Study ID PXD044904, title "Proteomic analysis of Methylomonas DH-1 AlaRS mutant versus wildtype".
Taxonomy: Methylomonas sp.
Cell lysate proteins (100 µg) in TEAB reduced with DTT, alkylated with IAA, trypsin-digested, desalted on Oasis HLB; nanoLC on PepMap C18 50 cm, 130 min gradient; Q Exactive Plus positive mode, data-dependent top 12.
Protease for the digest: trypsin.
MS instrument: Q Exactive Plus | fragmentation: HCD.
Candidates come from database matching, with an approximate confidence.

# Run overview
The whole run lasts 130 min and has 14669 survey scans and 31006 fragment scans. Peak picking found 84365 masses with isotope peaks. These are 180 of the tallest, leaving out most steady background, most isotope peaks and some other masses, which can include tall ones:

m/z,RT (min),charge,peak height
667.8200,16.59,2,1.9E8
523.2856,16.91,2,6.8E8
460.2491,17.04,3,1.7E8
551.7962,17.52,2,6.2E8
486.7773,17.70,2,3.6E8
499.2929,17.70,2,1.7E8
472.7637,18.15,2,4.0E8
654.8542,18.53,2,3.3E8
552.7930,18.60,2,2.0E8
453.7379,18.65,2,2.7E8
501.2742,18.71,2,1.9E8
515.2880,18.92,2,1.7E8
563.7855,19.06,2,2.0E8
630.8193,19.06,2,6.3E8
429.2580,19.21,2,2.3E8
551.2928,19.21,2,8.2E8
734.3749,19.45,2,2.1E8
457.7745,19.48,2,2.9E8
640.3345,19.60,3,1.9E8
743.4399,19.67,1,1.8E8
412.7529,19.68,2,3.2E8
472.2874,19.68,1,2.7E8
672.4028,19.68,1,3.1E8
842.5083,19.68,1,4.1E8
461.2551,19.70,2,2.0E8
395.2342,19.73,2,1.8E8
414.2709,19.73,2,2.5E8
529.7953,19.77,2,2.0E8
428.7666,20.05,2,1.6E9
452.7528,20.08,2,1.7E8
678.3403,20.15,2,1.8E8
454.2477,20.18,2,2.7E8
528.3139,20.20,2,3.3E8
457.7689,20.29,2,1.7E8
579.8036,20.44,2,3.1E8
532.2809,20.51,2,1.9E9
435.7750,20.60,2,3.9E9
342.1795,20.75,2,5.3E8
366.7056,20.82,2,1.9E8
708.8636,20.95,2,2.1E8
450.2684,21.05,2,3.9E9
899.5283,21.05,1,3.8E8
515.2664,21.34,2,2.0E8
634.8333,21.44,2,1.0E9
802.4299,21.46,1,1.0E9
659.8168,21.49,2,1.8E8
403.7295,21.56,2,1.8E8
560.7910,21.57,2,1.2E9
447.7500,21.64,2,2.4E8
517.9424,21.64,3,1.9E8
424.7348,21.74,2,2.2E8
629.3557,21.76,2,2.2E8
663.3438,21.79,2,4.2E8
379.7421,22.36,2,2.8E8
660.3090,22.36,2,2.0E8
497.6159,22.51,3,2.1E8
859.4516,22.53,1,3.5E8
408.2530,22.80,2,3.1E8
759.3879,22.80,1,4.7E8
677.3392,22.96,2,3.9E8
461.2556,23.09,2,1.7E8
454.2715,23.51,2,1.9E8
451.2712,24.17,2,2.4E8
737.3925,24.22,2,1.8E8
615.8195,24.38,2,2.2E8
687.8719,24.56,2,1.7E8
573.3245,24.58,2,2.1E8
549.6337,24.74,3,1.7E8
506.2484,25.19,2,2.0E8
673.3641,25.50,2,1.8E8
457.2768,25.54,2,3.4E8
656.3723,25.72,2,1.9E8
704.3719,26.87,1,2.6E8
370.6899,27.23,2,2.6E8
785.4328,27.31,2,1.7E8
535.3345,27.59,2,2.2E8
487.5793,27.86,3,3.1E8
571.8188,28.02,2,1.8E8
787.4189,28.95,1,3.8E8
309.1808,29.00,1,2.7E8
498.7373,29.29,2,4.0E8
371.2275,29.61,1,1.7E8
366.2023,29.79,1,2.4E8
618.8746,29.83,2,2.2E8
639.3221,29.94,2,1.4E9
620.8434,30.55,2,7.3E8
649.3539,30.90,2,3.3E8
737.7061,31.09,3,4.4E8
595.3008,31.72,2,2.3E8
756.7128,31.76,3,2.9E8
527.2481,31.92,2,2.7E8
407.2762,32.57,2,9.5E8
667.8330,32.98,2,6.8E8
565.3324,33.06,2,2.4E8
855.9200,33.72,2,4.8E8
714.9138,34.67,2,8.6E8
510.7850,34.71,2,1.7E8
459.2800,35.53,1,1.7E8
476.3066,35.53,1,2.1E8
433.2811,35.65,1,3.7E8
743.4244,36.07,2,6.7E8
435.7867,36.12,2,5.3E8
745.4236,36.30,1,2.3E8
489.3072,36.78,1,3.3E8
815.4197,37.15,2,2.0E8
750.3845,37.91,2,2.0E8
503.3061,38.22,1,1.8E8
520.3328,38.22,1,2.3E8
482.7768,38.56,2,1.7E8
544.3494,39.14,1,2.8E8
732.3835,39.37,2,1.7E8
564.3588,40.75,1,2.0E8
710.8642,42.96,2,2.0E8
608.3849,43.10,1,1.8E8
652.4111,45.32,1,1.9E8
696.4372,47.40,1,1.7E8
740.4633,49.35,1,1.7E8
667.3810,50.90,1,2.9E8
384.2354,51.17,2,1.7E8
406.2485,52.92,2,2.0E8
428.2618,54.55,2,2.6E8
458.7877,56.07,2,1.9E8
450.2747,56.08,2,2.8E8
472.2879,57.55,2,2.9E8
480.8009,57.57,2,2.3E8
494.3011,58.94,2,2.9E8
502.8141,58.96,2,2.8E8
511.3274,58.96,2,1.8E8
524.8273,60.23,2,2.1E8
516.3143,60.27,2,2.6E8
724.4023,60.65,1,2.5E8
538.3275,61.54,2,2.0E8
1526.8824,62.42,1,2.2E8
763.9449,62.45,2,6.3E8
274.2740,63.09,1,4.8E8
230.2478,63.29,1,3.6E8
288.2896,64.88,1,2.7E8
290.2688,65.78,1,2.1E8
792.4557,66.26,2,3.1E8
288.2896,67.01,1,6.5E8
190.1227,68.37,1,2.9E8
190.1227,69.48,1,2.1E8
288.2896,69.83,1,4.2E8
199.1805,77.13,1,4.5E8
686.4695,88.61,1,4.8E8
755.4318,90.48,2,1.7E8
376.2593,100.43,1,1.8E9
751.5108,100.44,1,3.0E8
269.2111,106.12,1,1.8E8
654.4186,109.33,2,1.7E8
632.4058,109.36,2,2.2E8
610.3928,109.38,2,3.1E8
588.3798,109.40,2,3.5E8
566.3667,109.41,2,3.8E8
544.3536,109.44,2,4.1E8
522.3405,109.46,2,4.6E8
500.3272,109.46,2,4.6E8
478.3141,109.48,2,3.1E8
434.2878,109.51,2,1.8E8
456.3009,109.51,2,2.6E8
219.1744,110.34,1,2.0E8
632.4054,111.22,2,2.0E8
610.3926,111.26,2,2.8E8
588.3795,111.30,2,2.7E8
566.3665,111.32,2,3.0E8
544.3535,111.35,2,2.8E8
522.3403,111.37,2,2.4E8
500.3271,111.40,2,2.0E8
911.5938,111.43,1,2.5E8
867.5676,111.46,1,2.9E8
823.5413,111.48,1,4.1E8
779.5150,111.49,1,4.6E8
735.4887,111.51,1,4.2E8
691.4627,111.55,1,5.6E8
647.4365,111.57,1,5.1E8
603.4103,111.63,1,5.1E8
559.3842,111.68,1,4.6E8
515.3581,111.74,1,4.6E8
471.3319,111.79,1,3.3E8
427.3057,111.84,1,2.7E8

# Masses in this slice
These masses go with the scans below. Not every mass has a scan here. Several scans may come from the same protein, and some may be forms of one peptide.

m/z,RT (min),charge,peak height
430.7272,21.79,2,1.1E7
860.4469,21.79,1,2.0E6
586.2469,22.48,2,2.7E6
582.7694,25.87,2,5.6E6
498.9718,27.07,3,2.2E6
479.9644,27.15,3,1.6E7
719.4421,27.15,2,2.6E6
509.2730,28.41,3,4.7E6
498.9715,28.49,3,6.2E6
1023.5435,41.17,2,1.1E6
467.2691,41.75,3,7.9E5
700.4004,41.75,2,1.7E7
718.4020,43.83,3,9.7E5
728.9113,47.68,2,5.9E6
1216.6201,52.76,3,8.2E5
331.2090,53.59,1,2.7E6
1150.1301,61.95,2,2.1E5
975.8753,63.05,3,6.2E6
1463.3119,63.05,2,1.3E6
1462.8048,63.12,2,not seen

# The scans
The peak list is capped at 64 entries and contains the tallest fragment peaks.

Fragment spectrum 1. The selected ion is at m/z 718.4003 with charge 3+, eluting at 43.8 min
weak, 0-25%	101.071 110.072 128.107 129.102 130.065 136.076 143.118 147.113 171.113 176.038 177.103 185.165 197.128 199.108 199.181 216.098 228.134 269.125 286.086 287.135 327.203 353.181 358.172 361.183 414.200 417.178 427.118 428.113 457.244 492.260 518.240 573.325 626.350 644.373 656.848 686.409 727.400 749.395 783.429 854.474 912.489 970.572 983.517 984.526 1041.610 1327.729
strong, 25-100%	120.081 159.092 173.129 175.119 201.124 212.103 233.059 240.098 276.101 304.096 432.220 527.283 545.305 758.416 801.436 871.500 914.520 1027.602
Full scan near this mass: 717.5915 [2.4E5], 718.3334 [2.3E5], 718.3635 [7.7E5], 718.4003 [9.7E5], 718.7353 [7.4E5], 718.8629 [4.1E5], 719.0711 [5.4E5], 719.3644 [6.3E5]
Ions assigned: 175.119 -> y1 +R; 361.183 -> y3 +GE; 432.220 -> y4 +A; 545.305 -> y5 +L; 644.373 -> y6 +V; 758.416 -> y7 +N; 871.500 -> y8 +L; 970.572 -> y9 +V; 1041.610 -> y10 +A; 1327.729 -> y13 +GTQ; 201.124 -> b2 +VT; 727.400 -> b7; 287.135 -> y2-NH3; 854.474 -> y8-NH3; 173.129 -> a2; 327.203 -> internal VLN; 358.172 -> internal GTQA; 414.200 -> internal PTSQ; 527.283 -> internal PTSQI; 626.350 -> internal PTSQIV; 101.071 -> imm(Q)
Leading candidate: VTPTSQIVGTQAVLNVLAGER [very high]
From: Oxaloacetate decarboxylase (A1356_21530, A0A291IIM3, Methylomonas koyamae)

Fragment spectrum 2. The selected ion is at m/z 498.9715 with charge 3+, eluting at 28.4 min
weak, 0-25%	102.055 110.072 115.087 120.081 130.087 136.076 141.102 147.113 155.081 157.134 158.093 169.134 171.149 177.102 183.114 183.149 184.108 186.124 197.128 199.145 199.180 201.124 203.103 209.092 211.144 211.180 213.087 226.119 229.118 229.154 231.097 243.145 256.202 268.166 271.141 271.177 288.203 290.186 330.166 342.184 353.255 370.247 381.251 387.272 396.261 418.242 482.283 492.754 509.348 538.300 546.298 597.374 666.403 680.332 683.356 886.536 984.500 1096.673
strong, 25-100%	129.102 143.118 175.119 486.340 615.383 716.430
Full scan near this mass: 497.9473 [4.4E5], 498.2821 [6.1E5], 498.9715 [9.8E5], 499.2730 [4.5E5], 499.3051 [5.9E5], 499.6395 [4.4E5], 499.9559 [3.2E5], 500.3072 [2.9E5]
Ions assigned: 175.119 -> y1 +R; 288.203 -> y2 +L; 387.272 -> y3 +V; 486.340 -> y4 +V; 615.383 -> y5 +E; 716.430 -> y6 +T; 886.536 -> y8 +GI; 1096.673 -> y10 +PL; 271.141 -> b2 +[Carbamidomethyl]-VN; 158.093 -> y1-NH3; 271.177 -> y2-NH3; 370.247 -> y3-NH3; 597.374 -> y5-H2O; 129.102 -> a1; 243.145 -> a2; 171.149 -> internal VV-CO; 183.149 -> internal PL-CO; 199.145 -> internal VV; 201.124 -> internal EV-CO; 203.103 -> internal TE-CO; 211.144 -> internal PL; 213.087 -> internal TE-H2O; 229.118 -> internal EV; 231.097 -> internal TE; 268.166 -> internal PLG; 330.166 -> internal TEV; 381.251 -> internal PLGI; 396.261 -> internal KPLG; 102.055 -> imm(E)
Leading candidate: [Carbamidomethyl]-VNKPLGITEVVLR [moderate]
From: Oxaloacetate decarboxylase (A1356_21530, A0A291IIM3, Methylomonas koyamae), if the peptide is right

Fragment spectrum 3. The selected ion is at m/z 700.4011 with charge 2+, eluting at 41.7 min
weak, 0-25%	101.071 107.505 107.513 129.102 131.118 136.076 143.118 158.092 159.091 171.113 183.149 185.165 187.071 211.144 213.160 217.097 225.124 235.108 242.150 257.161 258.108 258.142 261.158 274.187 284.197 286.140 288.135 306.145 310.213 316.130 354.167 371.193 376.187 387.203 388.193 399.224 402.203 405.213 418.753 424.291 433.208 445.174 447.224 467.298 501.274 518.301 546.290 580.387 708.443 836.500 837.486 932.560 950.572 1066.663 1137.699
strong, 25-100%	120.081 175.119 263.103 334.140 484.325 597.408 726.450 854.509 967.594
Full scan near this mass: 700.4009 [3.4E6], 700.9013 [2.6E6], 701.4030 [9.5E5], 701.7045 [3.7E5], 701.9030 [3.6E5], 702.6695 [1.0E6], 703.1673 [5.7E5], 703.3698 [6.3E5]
Ions assigned: 175.119 -> y1 +R; 274.187 -> y2 +V; 484.325 -> y4 +PL; 597.408 -> y5 +I; 726.450 -> y6 +E; 854.509 -> y7 +Q; 967.594 -> y8 +L; 1066.663 -> y9 +V; 1137.699 -> y10 +A; 263.103 -> b2 +FD; 334.140 -> b3 +A; 433.208 -> b4 +V; 546.290 -> b5 +L; 158.092 -> y1-NH3; 257.161 -> y2-NH3; 467.298 -> y4-NH3; 580.387 -> y5-NH3; 708.443 -> y6-H2O; 836.500 -> y7-H2O; 837.486 -> y7-NH3; 418.753 -> y7-H2O^2; 950.572 -> y8-NH3; 316.130 -> b3-H2O; 235.108 -> a2; 306.145 -> a3; 405.213 -> a4; 518.301 -> a5; 143.118 -> internal AV-CO; 171.113 -> internal AV; 183.149 -> internal IP-CO; 185.165 -> internal VL-CO; 187.071 -> internal DA; 211.144 -> internal IP; 213.160 -> internal VL; 242.150 -> internal LQ; 258.108 -> internal QE; 284.197 -> internal AVL; 286.140 -> internal DAV; 310.213 -> internal PLV; 371.193 -> internal LQE; 399.224 -> internal DAVL; 101.071 -> imm(Q); 120.081 -> imm(F)
Leading candidate: FDAVLQEIPLVR [very high]
From: Oxaloacetate decarboxylase (A1356_21530, A0A291IIM3, Methylomonas koyamae)

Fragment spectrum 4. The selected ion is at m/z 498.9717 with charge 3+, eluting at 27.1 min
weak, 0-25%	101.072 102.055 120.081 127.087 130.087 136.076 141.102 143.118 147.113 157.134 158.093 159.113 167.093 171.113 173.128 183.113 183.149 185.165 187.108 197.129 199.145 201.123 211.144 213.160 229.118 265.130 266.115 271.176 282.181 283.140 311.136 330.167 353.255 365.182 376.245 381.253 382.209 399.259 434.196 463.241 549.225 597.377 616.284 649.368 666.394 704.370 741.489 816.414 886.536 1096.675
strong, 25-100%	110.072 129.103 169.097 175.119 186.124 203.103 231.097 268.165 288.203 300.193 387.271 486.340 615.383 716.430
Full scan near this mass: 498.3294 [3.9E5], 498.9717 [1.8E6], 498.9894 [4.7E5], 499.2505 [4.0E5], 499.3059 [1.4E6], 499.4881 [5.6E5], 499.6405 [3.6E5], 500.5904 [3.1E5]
Ions assigned: 175.119 -> y1 +R; 288.203 -> y2 +L; 387.271 -> y3 +V; 486.340 -> y4 +V; 615.383 -> y5 +E; 716.430 -> y6 +T; 886.536 -> y8 +GI; 1096.675 -> y10 +PL; 666.394 -> b6; 158.093 -> y1-NH3; 271.176 -> y2-NH3; 597.377 -> y5-H2O; 382.209 -> b3-NH3; 649.368 -> b6-NH3; 129.103 -> a1; 143.118 -> internal LG-CO; 171.113 -> internal LG; 183.149 -> internal PL-CO; 185.165 -> internal VL-CO; 199.145 -> internal VV; 201.123 -> internal EV-CO; 203.103 -> internal TE-CO; 211.144 -> internal PL; 213.160 -> internal VL; 229.118 -> internal EV; 231.097 -> internal TE; 268.165 -> internal PLG; 330.167 -> internal TEV; 381.253 -> internal PLGI; 102.055 -> imm(E)
Leading candidate: [Carbamidomethyl]-VNKPLGITEVVLR [moderate]
From: Oxaloacetate decarboxylase (A1356_21530, A0A291IIM3, Methylomonas koyamae), if the peptide is right

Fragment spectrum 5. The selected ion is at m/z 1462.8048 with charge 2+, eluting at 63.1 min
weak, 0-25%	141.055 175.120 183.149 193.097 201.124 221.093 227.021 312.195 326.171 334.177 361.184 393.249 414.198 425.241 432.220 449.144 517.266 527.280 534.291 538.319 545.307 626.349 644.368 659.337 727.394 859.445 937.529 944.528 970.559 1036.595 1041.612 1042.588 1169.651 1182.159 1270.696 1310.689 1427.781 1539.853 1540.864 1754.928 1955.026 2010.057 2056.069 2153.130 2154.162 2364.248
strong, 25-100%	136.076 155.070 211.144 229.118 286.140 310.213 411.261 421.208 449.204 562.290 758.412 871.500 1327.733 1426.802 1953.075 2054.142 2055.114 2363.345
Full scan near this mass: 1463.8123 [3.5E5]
Relative to scan 1, the neutral mass is about 771.42 Da heavier. Shared peaks include scan 1's y3, y4, y5, y6, y7, y9, y10 and y13.
Ions assigned: 175.120 -> y1 +R; 361.184 -> y3 +GE; 432.220 -> y4 +A; 545.307 -> y5 +L; 644.368 -> y6 +V; 758.412 -> y7 +N; 970.559 -> y9 +VL; 1041.612 -> y10 +A; 1169.651 -> y11 +Q; 1270.696 -> y12 +T; 1327.733 -> y13 +G; 1426.802 -> y14 +V; 1953.075 -> y19; 2363.345 -> y23; 1182.159 -> y23^2; 229.118 -> b2 +DL; 286.140 -> b3 +G; 449.204 -> b4 +Y; 562.290 -> b5 +I; 659.337 -> b6 +P; 871.500 -> b8 +LV; 1955.026 -> b19; 2054.142 -> b20 +V; 1310.689 -> y13-NH3; 201.124 -> a2; 421.208 -> a4; 534.291 -> a5; 183.149 -> internal IP-CO; 193.097 -> internal GY-CO; 211.144 -> internal IP; 221.093 -> internal GY; 310.213 -> internal PLV; 334.177 -> internal LGY; 411.261 -> internal PLVT; 414.198 -> internal PTSQ; 527.280 -> internal PTSQI; 626.349 -> internal PTSQIV; 136.076 -> imm(Y)
Leading candidate: DLGYIPLVTPTSQIVGTQAVLNVLAGER [very high]
From: Oxaloacetate decarboxylase (A1356_21530, A0A291IIM3, Methylomonas koyamae)

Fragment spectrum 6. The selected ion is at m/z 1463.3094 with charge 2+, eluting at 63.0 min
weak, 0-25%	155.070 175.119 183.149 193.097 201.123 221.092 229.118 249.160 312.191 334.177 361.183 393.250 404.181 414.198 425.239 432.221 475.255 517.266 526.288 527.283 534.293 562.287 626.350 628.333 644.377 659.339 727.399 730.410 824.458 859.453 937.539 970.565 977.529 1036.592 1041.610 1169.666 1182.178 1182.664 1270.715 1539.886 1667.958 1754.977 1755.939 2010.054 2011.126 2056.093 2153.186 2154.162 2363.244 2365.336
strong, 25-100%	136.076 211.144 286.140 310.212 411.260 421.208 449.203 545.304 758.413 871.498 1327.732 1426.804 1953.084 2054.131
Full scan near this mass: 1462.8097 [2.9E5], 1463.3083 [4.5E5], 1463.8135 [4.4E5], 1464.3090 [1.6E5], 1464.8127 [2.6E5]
Ions assigned: 175.119 -> y1 +R; 361.183 -> y3 +GE; 432.221 -> y4 +A; 545.304 -> y5 +L; 644.377 -> y6 +V; 758.413 -> y7 +N; 970.565 -> y9 +VL; 1041.610 -> y10 +A; 1169.666 -> y11 +Q; 1270.715 -> y12 +T; 1327.732 -> y13 +G; 1426.804 -> y14 +V; 1539.886 -> y15 +I; 1667.958 -> y16 +Q; 1754.977 -> y17 +S; 1953.084 -> y19 +PT; 2153.186 -> y21 +VT; 1182.178 -> y23^2 +PL; 229.118 -> b2 +DL; 286.140 -> b3 +G; 449.203 -> b4 +Y; 562.287 -> b5 +I; 659.339 -> b6 +P; 871.498 -> b8 +LV; 1755.939 -> b17; 2054.131 -> b20 +QAV; 201.123 -> a2; 421.208 -> a4; 534.293 -> a5; 183.149 -> internal IP-CO; 193.097 -> internal GY-CO; 211.144 -> internal IP; 221.092 -> internal GY; 310.212 -> internal PLV; 334.177 -> internal LGY; 411.260 -> internal PLVT; 414.198 -> internal PTSQ; 527.283 -> internal PTSQI; 626.350 -> internal PTSQIV; 136.076 -> imm(Y)
Leading candidate: DLGYIPLVTPTSQIVGTQAVLNVLAGER via the M+1 peak [very high]
From: Oxaloacetate decarboxylase (A1356_21530, A0A291IIM3, Methylomonas koyamae)

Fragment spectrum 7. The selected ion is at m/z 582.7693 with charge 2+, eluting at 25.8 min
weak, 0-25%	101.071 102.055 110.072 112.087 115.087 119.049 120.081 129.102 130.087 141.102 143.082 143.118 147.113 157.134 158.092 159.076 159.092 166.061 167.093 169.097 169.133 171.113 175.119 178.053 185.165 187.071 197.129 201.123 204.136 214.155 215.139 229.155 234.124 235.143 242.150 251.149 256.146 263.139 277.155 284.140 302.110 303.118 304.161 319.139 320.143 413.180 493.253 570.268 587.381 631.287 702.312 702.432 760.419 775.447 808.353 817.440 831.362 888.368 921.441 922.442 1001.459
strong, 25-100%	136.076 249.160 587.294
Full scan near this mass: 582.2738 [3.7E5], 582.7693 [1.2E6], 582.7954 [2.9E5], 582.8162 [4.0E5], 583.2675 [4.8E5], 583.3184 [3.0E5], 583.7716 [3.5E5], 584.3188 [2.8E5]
Ions assigned: 175.119 -> y1 +R; 304.161 -> y2 +E; 587.294 -> y4 +PW; 702.312 -> y5 +D; 831.362 -> y6 +E; 1001.459 -> y8 +LG; 277.155 -> b2 +YL; 158.092 -> y1-NH3; 570.268 -> y4-NH3; 249.160 -> a2; 143.118 -> internal LG-CO; 159.076 -> internal GE-CO; 171.113 -> internal LG; 187.071 -> internal GE; 256.146 -> internal PW-CO; 284.140 -> internal PW; 413.180 -> internal PWE; 102.055 -> imm(E); 112.087 -> imm(R-NH3); 136.076 -> imm(Y); 159.092 -> imm(W)
Leading candidate: YLGEDPWER [very high]
From: Oxaloacetate decarboxylase (A1356_21530, A0A291IIM3, Methylomonas koyamae)

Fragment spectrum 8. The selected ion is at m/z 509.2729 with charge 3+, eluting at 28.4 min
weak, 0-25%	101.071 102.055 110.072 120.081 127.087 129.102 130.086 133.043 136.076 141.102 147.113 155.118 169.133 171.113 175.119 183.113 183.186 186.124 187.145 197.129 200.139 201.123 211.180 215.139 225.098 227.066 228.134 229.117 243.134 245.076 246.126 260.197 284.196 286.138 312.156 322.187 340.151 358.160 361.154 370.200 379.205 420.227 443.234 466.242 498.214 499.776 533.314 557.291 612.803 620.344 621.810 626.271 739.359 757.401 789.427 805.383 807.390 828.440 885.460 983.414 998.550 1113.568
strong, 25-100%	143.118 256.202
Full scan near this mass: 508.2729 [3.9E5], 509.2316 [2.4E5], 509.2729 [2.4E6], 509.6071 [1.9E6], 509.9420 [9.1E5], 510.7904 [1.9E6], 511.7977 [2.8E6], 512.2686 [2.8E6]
Ions assigned: 147.113 -> y1 +K; 260.197 -> y2 +I; 420.227 -> y3 +C[Carbamidomethyl]; 533.314 -> y4 +I; 620.344 -> y5 +S; 757.401 -> y6 +H; 379.205 -> y6^2; 828.440 -> y7 +A; 885.460 -> y8 +G; 443.234 -> y8^2; 998.550 -> y9 +L; 499.776 -> y9^2; 1113.568 -> y10 +D; 557.291 -> y10^2; 621.810 -> y11^2 +E; 171.113 -> b1 +[Carbamidomethyl]-L; 284.196 -> b2 +I; 129.102 -> y1-H2O; 130.086 -> y1-NH3; 370.200 -> y6-H2O^2; 612.803 -> y11-H2O^2; 143.118 -> a1; 256.202 -> a2; 183.113 -> internal SI-H2O; 201.123 -> internal SI; 215.139 -> internal IE-CO; 225.098 -> internal HS; 227.066 -> internal ED-H2O; 229.117 -> internal DL; 243.134 -> internal IE; 245.076 -> internal ED; 286.138 -> internal DLG; 340.151 -> internal IED-H2O; 358.160 -> internal IED; 361.154 -> internal SIC[Carbamidomethyl]; 498.214 -> internal HSIC[Carbamidomethyl]; 102.055 -> imm(E); 110.072 -> imm(H); 133.043 -> imm(C(cam))
Leading candidate: [Carbamidomethyl]-LIEDLGAHSIC[Carbamidomethyl]IK [high]
From: Oxaloacetate decarboxylase (A1356_21530, A0A291IIM3, Methylomonas koyamae)

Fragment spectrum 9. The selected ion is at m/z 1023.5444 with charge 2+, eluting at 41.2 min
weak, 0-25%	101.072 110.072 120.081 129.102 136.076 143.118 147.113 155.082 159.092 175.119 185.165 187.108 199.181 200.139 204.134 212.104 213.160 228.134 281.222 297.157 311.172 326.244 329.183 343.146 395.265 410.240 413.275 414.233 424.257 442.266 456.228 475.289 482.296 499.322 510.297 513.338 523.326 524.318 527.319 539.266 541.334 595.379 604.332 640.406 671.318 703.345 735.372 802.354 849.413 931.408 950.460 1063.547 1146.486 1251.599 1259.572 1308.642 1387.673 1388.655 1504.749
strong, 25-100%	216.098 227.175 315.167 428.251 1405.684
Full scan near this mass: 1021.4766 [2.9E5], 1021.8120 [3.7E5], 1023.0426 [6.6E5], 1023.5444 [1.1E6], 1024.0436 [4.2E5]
Ions assigned: 147.113 -> y1 +K; 475.289 -> y4 +SQL; 604.332 -> y5 +E; 735.372 -> y6 +M; 849.413 -> y7 +N; 950.460 -> y8 +T; 1063.547 -> y9 +L; 1251.599 -> y11 +GM; 1308.642 -> y12 +G; 1405.684 -> y13 +P; 703.345 -> y13^2; 1504.749 -> y14 +V; 227.175 -> b2 +IL; 326.244 -> b3 +V; 413.275 -> b4 +S; 541.334 -> b5 +Q; 640.406 -> b6 +V; 129.102 -> y1-H2O; 1387.673 -> y13-H2O; 1388.655 -> y13-NH3; 395.265 -> b4-H2O; 523.326 -> b5-H2O; 199.181 -> a2; 513.338 -> a5; 155.082 -> internal PG; 185.165 -> internal LV-CO; 187.108 -> internal VS; 200.139 -> internal QV-CO; 212.104 -> internal PGG; 213.160 -> internal LV; 216.098 -> internal SQ; 228.134 -> internal QV; 297.157 -> internal VSQ-H2O; 311.172 -> internal VPGG; 315.167 -> internal VSQ; 329.183 -> internal LTN; 343.146 -> internal PGGM; 414.233 -> internal VSQV; 428.251 -> internal LVSQ; 456.228 -> internal PGGML; 101.072 -> imm(Q)
Leading candidate: ILVSQVPGGMLTNMESQLK via the M+1 peak [very high]
From: Oxaloacetate decarboxylase (A1356_21530, A0A291IIM3, Methylomonas koyamae)

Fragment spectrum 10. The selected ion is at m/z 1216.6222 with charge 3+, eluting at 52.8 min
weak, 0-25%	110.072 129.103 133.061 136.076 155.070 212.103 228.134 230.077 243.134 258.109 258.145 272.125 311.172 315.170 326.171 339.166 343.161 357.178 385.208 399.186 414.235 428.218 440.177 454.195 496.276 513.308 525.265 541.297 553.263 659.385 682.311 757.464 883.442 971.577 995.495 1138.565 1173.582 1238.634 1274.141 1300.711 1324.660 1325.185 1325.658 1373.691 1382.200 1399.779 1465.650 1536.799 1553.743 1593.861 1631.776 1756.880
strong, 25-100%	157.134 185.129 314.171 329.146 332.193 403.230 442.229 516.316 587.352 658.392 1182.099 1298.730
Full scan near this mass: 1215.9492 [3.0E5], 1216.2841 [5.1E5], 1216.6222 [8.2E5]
Ions assigned: 332.193 -> y3 +GQK; 403.230 -> y4 +A; 516.316 -> y5 +L; 587.352 -> y6 +A; 658.392 -> y7 +A; 757.464 -> y8 +V; 1298.730 -> y13; 1399.779 -> y14 +T; 1593.861 -> y16 +GH; 1182.099 -> y23^2; 1238.634 -> y24^2 +I; 1382.200 -> y27^2 +DTA; 185.129 -> b2 +AI; 314.171 -> b3 +E; 385.208 -> b4 +A; 442.229 -> b5 +G; 541.297 -> b6 +V; 883.442 -> b9 +DNI; 129.103 -> y1-H2O; 258.145 -> y2-NH3; 315.170 -> y3-NH3; 1173.582 -> y23-NH3^2; 1373.691 -> y27-NH3^2; 157.134 -> a2; 414.235 -> a5; 228.134 -> internal NI; 230.077 -> internal DN; 243.134 -> internal IE; 258.109 -> internal EAG; 272.125 -> internal GVD; 329.146 -> internal VDN; 343.161 -> internal DNI; 357.178 -> internal EAGV; 110.072 -> imm(H); 136.076 -> imm(Y)
Leading candidate: AIEAGVDNIDTAISSLSMTYGHTPTETIVAALAGQK via the M+2 peak [very high]
From: Oxaloacetate decarboxylase (A1356_21530, A0A291IIM3, Methylomonas koyamae)

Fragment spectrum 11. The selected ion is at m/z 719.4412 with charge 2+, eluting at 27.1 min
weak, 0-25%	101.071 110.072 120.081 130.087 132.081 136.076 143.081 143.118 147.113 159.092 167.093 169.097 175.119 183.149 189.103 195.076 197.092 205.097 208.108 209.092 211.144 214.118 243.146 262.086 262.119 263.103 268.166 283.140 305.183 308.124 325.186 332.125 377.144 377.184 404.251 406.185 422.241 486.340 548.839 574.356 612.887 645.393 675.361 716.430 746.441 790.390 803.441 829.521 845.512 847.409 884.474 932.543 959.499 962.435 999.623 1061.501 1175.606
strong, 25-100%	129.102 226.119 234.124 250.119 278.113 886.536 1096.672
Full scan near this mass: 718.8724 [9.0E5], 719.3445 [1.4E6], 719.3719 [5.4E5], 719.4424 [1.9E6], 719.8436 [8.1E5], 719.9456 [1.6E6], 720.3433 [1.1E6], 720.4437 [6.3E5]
Ions assigned: 175.119 -> y1 +R; 486.340 -> y4 +VVL; 716.430 -> y6 +TE; 829.521 -> y7 +I; 886.536 -> y8 +G; 999.623 -> y9 +L; 1096.672 -> y10 +P; 548.839 -> y10^2; 612.887 -> y11^2 +K; 214.118 -> b2 +VN; 197.092 -> b2-NH3; 325.186 -> b3-NH3; 422.241 -> b4-NH3; 268.166 -> internal PLG
Leading candidate: VNKPLGITEVVLR [very high]
From: Oxaloacetate decarboxylase (A1356_21530, A0A291IIM3, Methylomonas koyamae)

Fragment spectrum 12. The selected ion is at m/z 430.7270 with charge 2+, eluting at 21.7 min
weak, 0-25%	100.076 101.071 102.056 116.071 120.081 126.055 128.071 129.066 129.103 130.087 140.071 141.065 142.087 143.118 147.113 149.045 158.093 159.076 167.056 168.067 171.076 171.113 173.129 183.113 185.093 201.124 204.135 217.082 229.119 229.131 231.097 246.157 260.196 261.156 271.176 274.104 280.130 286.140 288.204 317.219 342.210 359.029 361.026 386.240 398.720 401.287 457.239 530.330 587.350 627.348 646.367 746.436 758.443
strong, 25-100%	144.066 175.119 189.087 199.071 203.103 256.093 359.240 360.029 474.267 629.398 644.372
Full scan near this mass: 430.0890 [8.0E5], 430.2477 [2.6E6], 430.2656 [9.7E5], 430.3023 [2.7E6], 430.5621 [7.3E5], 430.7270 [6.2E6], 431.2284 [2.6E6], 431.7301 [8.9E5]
Ions assigned: 175.119 -> y1 +R; 246.157 -> y2 +A; 359.240 -> y3 +L; 474.267 -> y4 +D; 587.350 -> y5 +L; 644.372 -> y6 +G; 217.082 -> b2 +DT; 274.104 -> b3 +G; 158.093 -> y1-NH3; 229.131 -> y2-NH3; 342.210 -> y3-NH3; 457.239 -> y4-NH3; 627.348 -> y6-NH3; 199.071 -> b2-H2O; 256.093 -> b3-H2O; 189.087 -> a2; 141.065 -> internal TG-H2O; 143.118 -> internal GL-CO; 159.076 -> internal TG; 171.113 -> internal GL; 201.124 -> internal LD-CO; 229.119 -> internal LD; 286.140 -> internal GLD
Leading candidate: DTGLDLAR [very high]
From: Oxaloacetate decarboxylase (A1356_21530, A0A291IIM3, Methylomonas koyamae)
Apparently also in the isolation window: TEVELLR/2 at m/z 430.25, with 231.097 -> b2; 288.204 -> y2; 401.287 -> y3; 530.330 -> y4; 629.398 -> y5; 758.443 -> y6

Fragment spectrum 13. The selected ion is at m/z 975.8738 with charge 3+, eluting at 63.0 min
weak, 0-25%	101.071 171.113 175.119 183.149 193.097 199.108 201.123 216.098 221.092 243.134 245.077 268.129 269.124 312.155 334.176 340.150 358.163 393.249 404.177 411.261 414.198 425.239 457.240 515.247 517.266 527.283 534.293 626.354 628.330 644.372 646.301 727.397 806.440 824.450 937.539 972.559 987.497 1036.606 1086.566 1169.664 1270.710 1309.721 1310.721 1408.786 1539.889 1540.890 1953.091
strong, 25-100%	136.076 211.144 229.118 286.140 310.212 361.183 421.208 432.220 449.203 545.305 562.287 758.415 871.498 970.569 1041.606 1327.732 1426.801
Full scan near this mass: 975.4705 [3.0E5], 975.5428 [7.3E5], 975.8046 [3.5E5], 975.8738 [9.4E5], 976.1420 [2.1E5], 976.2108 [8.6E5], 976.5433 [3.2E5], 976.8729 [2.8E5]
Ions assigned: 175.119 -> y1 +R; 361.183 -> y3 +GE; 432.220 -> y4 +A; 545.305 -> y5 +L; 644.372 -> y6 +V; 758.415 -> y7 +N; 970.569 -> y9 +VL; 1041.606 -> y10 +A; 1169.664 -> y11 +Q; 1270.710 -> y12 +T; 1327.732 -> y13 +G; 1426.801 -> y14 +V; 1539.889 -> y15 +I; 1953.091 -> y19; 229.118 -> b2 +DL; 286.140 -> b3 +G; 449.203 -> b4 +Y; 562.287 -> b5 +I; 871.498 -> b8 +PLV; 1309.721 -> y13-H2O; 1408.786 -> y14-H2O; 268.129 -> b3-H2O; 201.123 -> a2; 421.208 -> a4; 534.293 -> a5; 171.113 -> internal LG; 183.149 -> internal IP-CO; 193.097 -> internal GY-CO; 199.108 -> internal TP; 211.144 -> internal IP; 216.098 -> internal SQ; 221.092 -> internal GY; 310.212 -> internal PLV; 334.176 -> internal LGY; 411.261 -> internal PLVT; 414.198 -> internal PTSQ; 527.283 -> internal PTSQI; 626.354 -> internal PTSQIV; 101.071 -> imm(Q); 136.076 -> imm(Y); 1310.721 -> y13-H2O+i; 1540.890 -> y15+i
Leading candidate: DLGYIPLVTPTSQIVGTQAVLNVLAGER via the M+1 peak [very high]
From: Oxaloacetate decarboxylase (A1356_21530, A0A291IIM3, Methylomonas koyamae)

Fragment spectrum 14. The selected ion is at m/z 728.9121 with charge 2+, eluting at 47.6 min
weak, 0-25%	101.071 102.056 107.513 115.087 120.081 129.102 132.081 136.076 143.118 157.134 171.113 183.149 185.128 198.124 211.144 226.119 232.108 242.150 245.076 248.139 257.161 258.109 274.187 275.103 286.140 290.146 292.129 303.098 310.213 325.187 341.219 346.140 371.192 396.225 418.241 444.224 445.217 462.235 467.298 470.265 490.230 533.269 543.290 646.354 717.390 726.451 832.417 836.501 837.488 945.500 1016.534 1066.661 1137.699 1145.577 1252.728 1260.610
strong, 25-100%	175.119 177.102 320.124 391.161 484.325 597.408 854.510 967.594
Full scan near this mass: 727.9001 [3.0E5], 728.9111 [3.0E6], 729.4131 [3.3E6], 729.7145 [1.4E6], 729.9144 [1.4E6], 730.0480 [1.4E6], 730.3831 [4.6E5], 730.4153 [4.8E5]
Relative to scan 3, this peptide measures about 57.02 Da heavier. Shared peaks include that scan's y2, y4, y5, y6, y7, y8, y9 and y10. Shifted by that mass: that scan's b2 to 320.124, b3 to 391.161, b4 to 490.230.
Ions assigned: 175.119 -> y1 +R; 274.187 -> y2 +V; 484.325 -> y4 +PL; 597.408 -> y5 +I; 726.451 -> y6 +E; 854.510 -> y7 +Q; 967.594 -> y8 +L; 1066.661 -> y9 +V; 1137.699 -> y10 +A; 1252.728 -> y11 +D; 320.124 -> b2 +[Carbamidomethyl]-FD; 391.161 -> b3 +A; 490.230 -> b4 +V; 257.161 -> y2-NH3; 467.298 -> y4-NH3; 836.501 -> y7-H2O; 837.488 -> y7-NH3; 177.102 -> a1; 292.129 -> a2; 462.235 -> a4; 143.118 -> internal AV-CO; 171.113 -> internal AV; 183.149 -> internal IP-CO; 211.144 -> internal IP; 242.150 -> internal LQ; 258.109 -> internal QE; 286.140 -> internal DAV; 310.213 -> internal PLV; 341.219 -> internal VLQ; 371.192 -> internal LQE; 470.265 -> internal VLQE; 101.071 -> imm(Q); 102.056 -> imm(E); 120.081 -> imm(F)
Leading candidate: [Carbamidomethyl]-FDAVLQEIPLVR [high]
From: Oxaloacetate decarboxylase (A1356_21530, A0A291IIM3, Methylomonas koyamae)

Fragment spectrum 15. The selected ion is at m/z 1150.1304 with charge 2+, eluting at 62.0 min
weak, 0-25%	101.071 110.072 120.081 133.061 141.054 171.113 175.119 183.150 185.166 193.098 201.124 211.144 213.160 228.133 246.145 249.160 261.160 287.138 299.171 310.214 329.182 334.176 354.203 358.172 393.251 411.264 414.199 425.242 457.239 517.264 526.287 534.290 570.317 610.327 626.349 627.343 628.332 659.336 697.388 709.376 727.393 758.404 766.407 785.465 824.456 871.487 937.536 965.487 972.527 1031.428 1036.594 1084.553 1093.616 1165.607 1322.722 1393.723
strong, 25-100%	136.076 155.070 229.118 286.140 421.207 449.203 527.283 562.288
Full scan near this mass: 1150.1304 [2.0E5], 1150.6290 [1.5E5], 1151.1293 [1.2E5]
Relative to scan 5, the neutral mass is about 625.35 Da lighter. Shared peaks include scan 5's b2, b3, b4, b5, b6 and b8. Shifted by that mass: scan 5's y7 to 133.061 (y1 here).
Ions assigned: 133.061 -> y1 +N; 246.145 -> y2 +L; 229.118 -> b2 +DL; 286.140 -> b3 +G; 449.203 -> b4 +Y; 562.288 -> b5 +I; 659.336 -> b6 +P; 871.487 -> b8 +LV; 228.133 -> y2-H2O; 527.283 -> y5-NH3; 627.343 -> y6-H2O; 628.332 -> y6-NH3; 201.124 -> a2; 421.207 -> a4; 534.290 -> a5; 299.171 -> internal QAV; 310.214 -> internal PLV; 329.182 -> internal SQI; 334.176 -> internal LGY; 358.172 -> internal GTQA; 411.264 -> internal PLVT; 414.199 -> internal PTSQ; 626.349 -> internal PTSQIV; 101.071 -> imm(Q); 136.076 -> imm(Y)
Leading candidate: DLGYIPLVTPTSQIVGTQAVLN [high]
From: Oxaloacetate decarboxylase (A1356_21530, A0A291IIM3, Methylomonas koyamae)

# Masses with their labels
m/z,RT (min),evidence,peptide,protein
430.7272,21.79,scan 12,DTGLDLAR,Oxaloacetate decarboxylase (A0A291IIM3)
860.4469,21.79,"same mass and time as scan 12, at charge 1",DTGLDLAR,Oxaloacetate decarboxylase (A0A291IIM3)
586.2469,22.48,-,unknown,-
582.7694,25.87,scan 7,YLGEDPWER,Oxaloacetate decarboxylase (A0A291IIM3)
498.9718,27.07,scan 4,[Carbamidomethyl]-VNKPLGITEVVLR (uncertain),"Oxaloacetate decarboxylase (A0A291IIM3), if the peptide is right"
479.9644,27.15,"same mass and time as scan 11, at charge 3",VNKPLGITEVVLR,Oxaloacetate decarboxylase (A0A291IIM3)
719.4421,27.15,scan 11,VNKPLGITEVVLR,Oxaloacetate decarboxylase (A0A291IIM3)
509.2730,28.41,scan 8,[Carbamidomethyl]-LIEDLGAHSIC[Carbamidomethyl]IK,Oxaloacetate decarboxylase (A0A291IIM3)
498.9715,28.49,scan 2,[Carbamidomethyl]-VNKPLGITEVVLR (uncertain),"Oxaloacetate decarboxylase (A0A291IIM3), if the peptide is right"
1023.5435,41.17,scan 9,ILVSQVPGGMLTNMESQLK via the M+1 peak,Oxaloacetate decarboxylase (A0A291IIM3)
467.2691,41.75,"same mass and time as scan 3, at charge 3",FDAVLQEIPLVR,Oxaloacetate decarboxylase (A0A291IIM3)
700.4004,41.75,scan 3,FDAVLQEIPLVR,Oxaloacetate decarboxylase (A0A291IIM3)
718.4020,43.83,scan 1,VTPTSQIVGTQAVLNVLAGER,Oxaloacetate decarboxylase (A0A291IIM3)
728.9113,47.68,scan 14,[Carbamidomethyl]-FDAVLQEIPLVR,Oxaloacetate decarboxylase (A0A291IIM3)
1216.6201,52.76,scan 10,AIEAGVDNIDTAISSLSMTYGHTPTETIVAALAGQK via the M+2 peak,Oxaloacetate decarboxylase (A0A291IIM3)
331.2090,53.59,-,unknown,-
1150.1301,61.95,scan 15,DLGYIPLVTPTSQIVGTQAVLN,Oxaloacetate decarboxylase (A0A291IIM3)
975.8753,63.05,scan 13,DLGYIPLVTPTSQIVGTQAVLNVLAGER via the M+1 peak,Oxaloacetate decarboxylase (A0A291IIM3)
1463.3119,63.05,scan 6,DLGYIPLVTPTSQIVGTQAVLNVLAGER via the M+1 peak,Oxaloacetate decarboxylase (A0A291IIM3)
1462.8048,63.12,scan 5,DLGYIPLVTPTSQIVGTQAVLNVLAGER,Oxaloacetate decarboxylase (A0A291IIM3)

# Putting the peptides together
- Scans 1, 3, 5, 6, 7, 8, 9, 10, 11, 12, 13, 14 and 15: 10 peptides of Oxaloacetate decarboxylase (A1356_21530, A0A291IIM3, Methylomonas koyamae). These scans cover residues 4-16, 61-69, 166-178, 222-257, 259-266, 295-313, 321-332 and 334-361 of its 598 residues. Scans 2 and 4 may belong here too.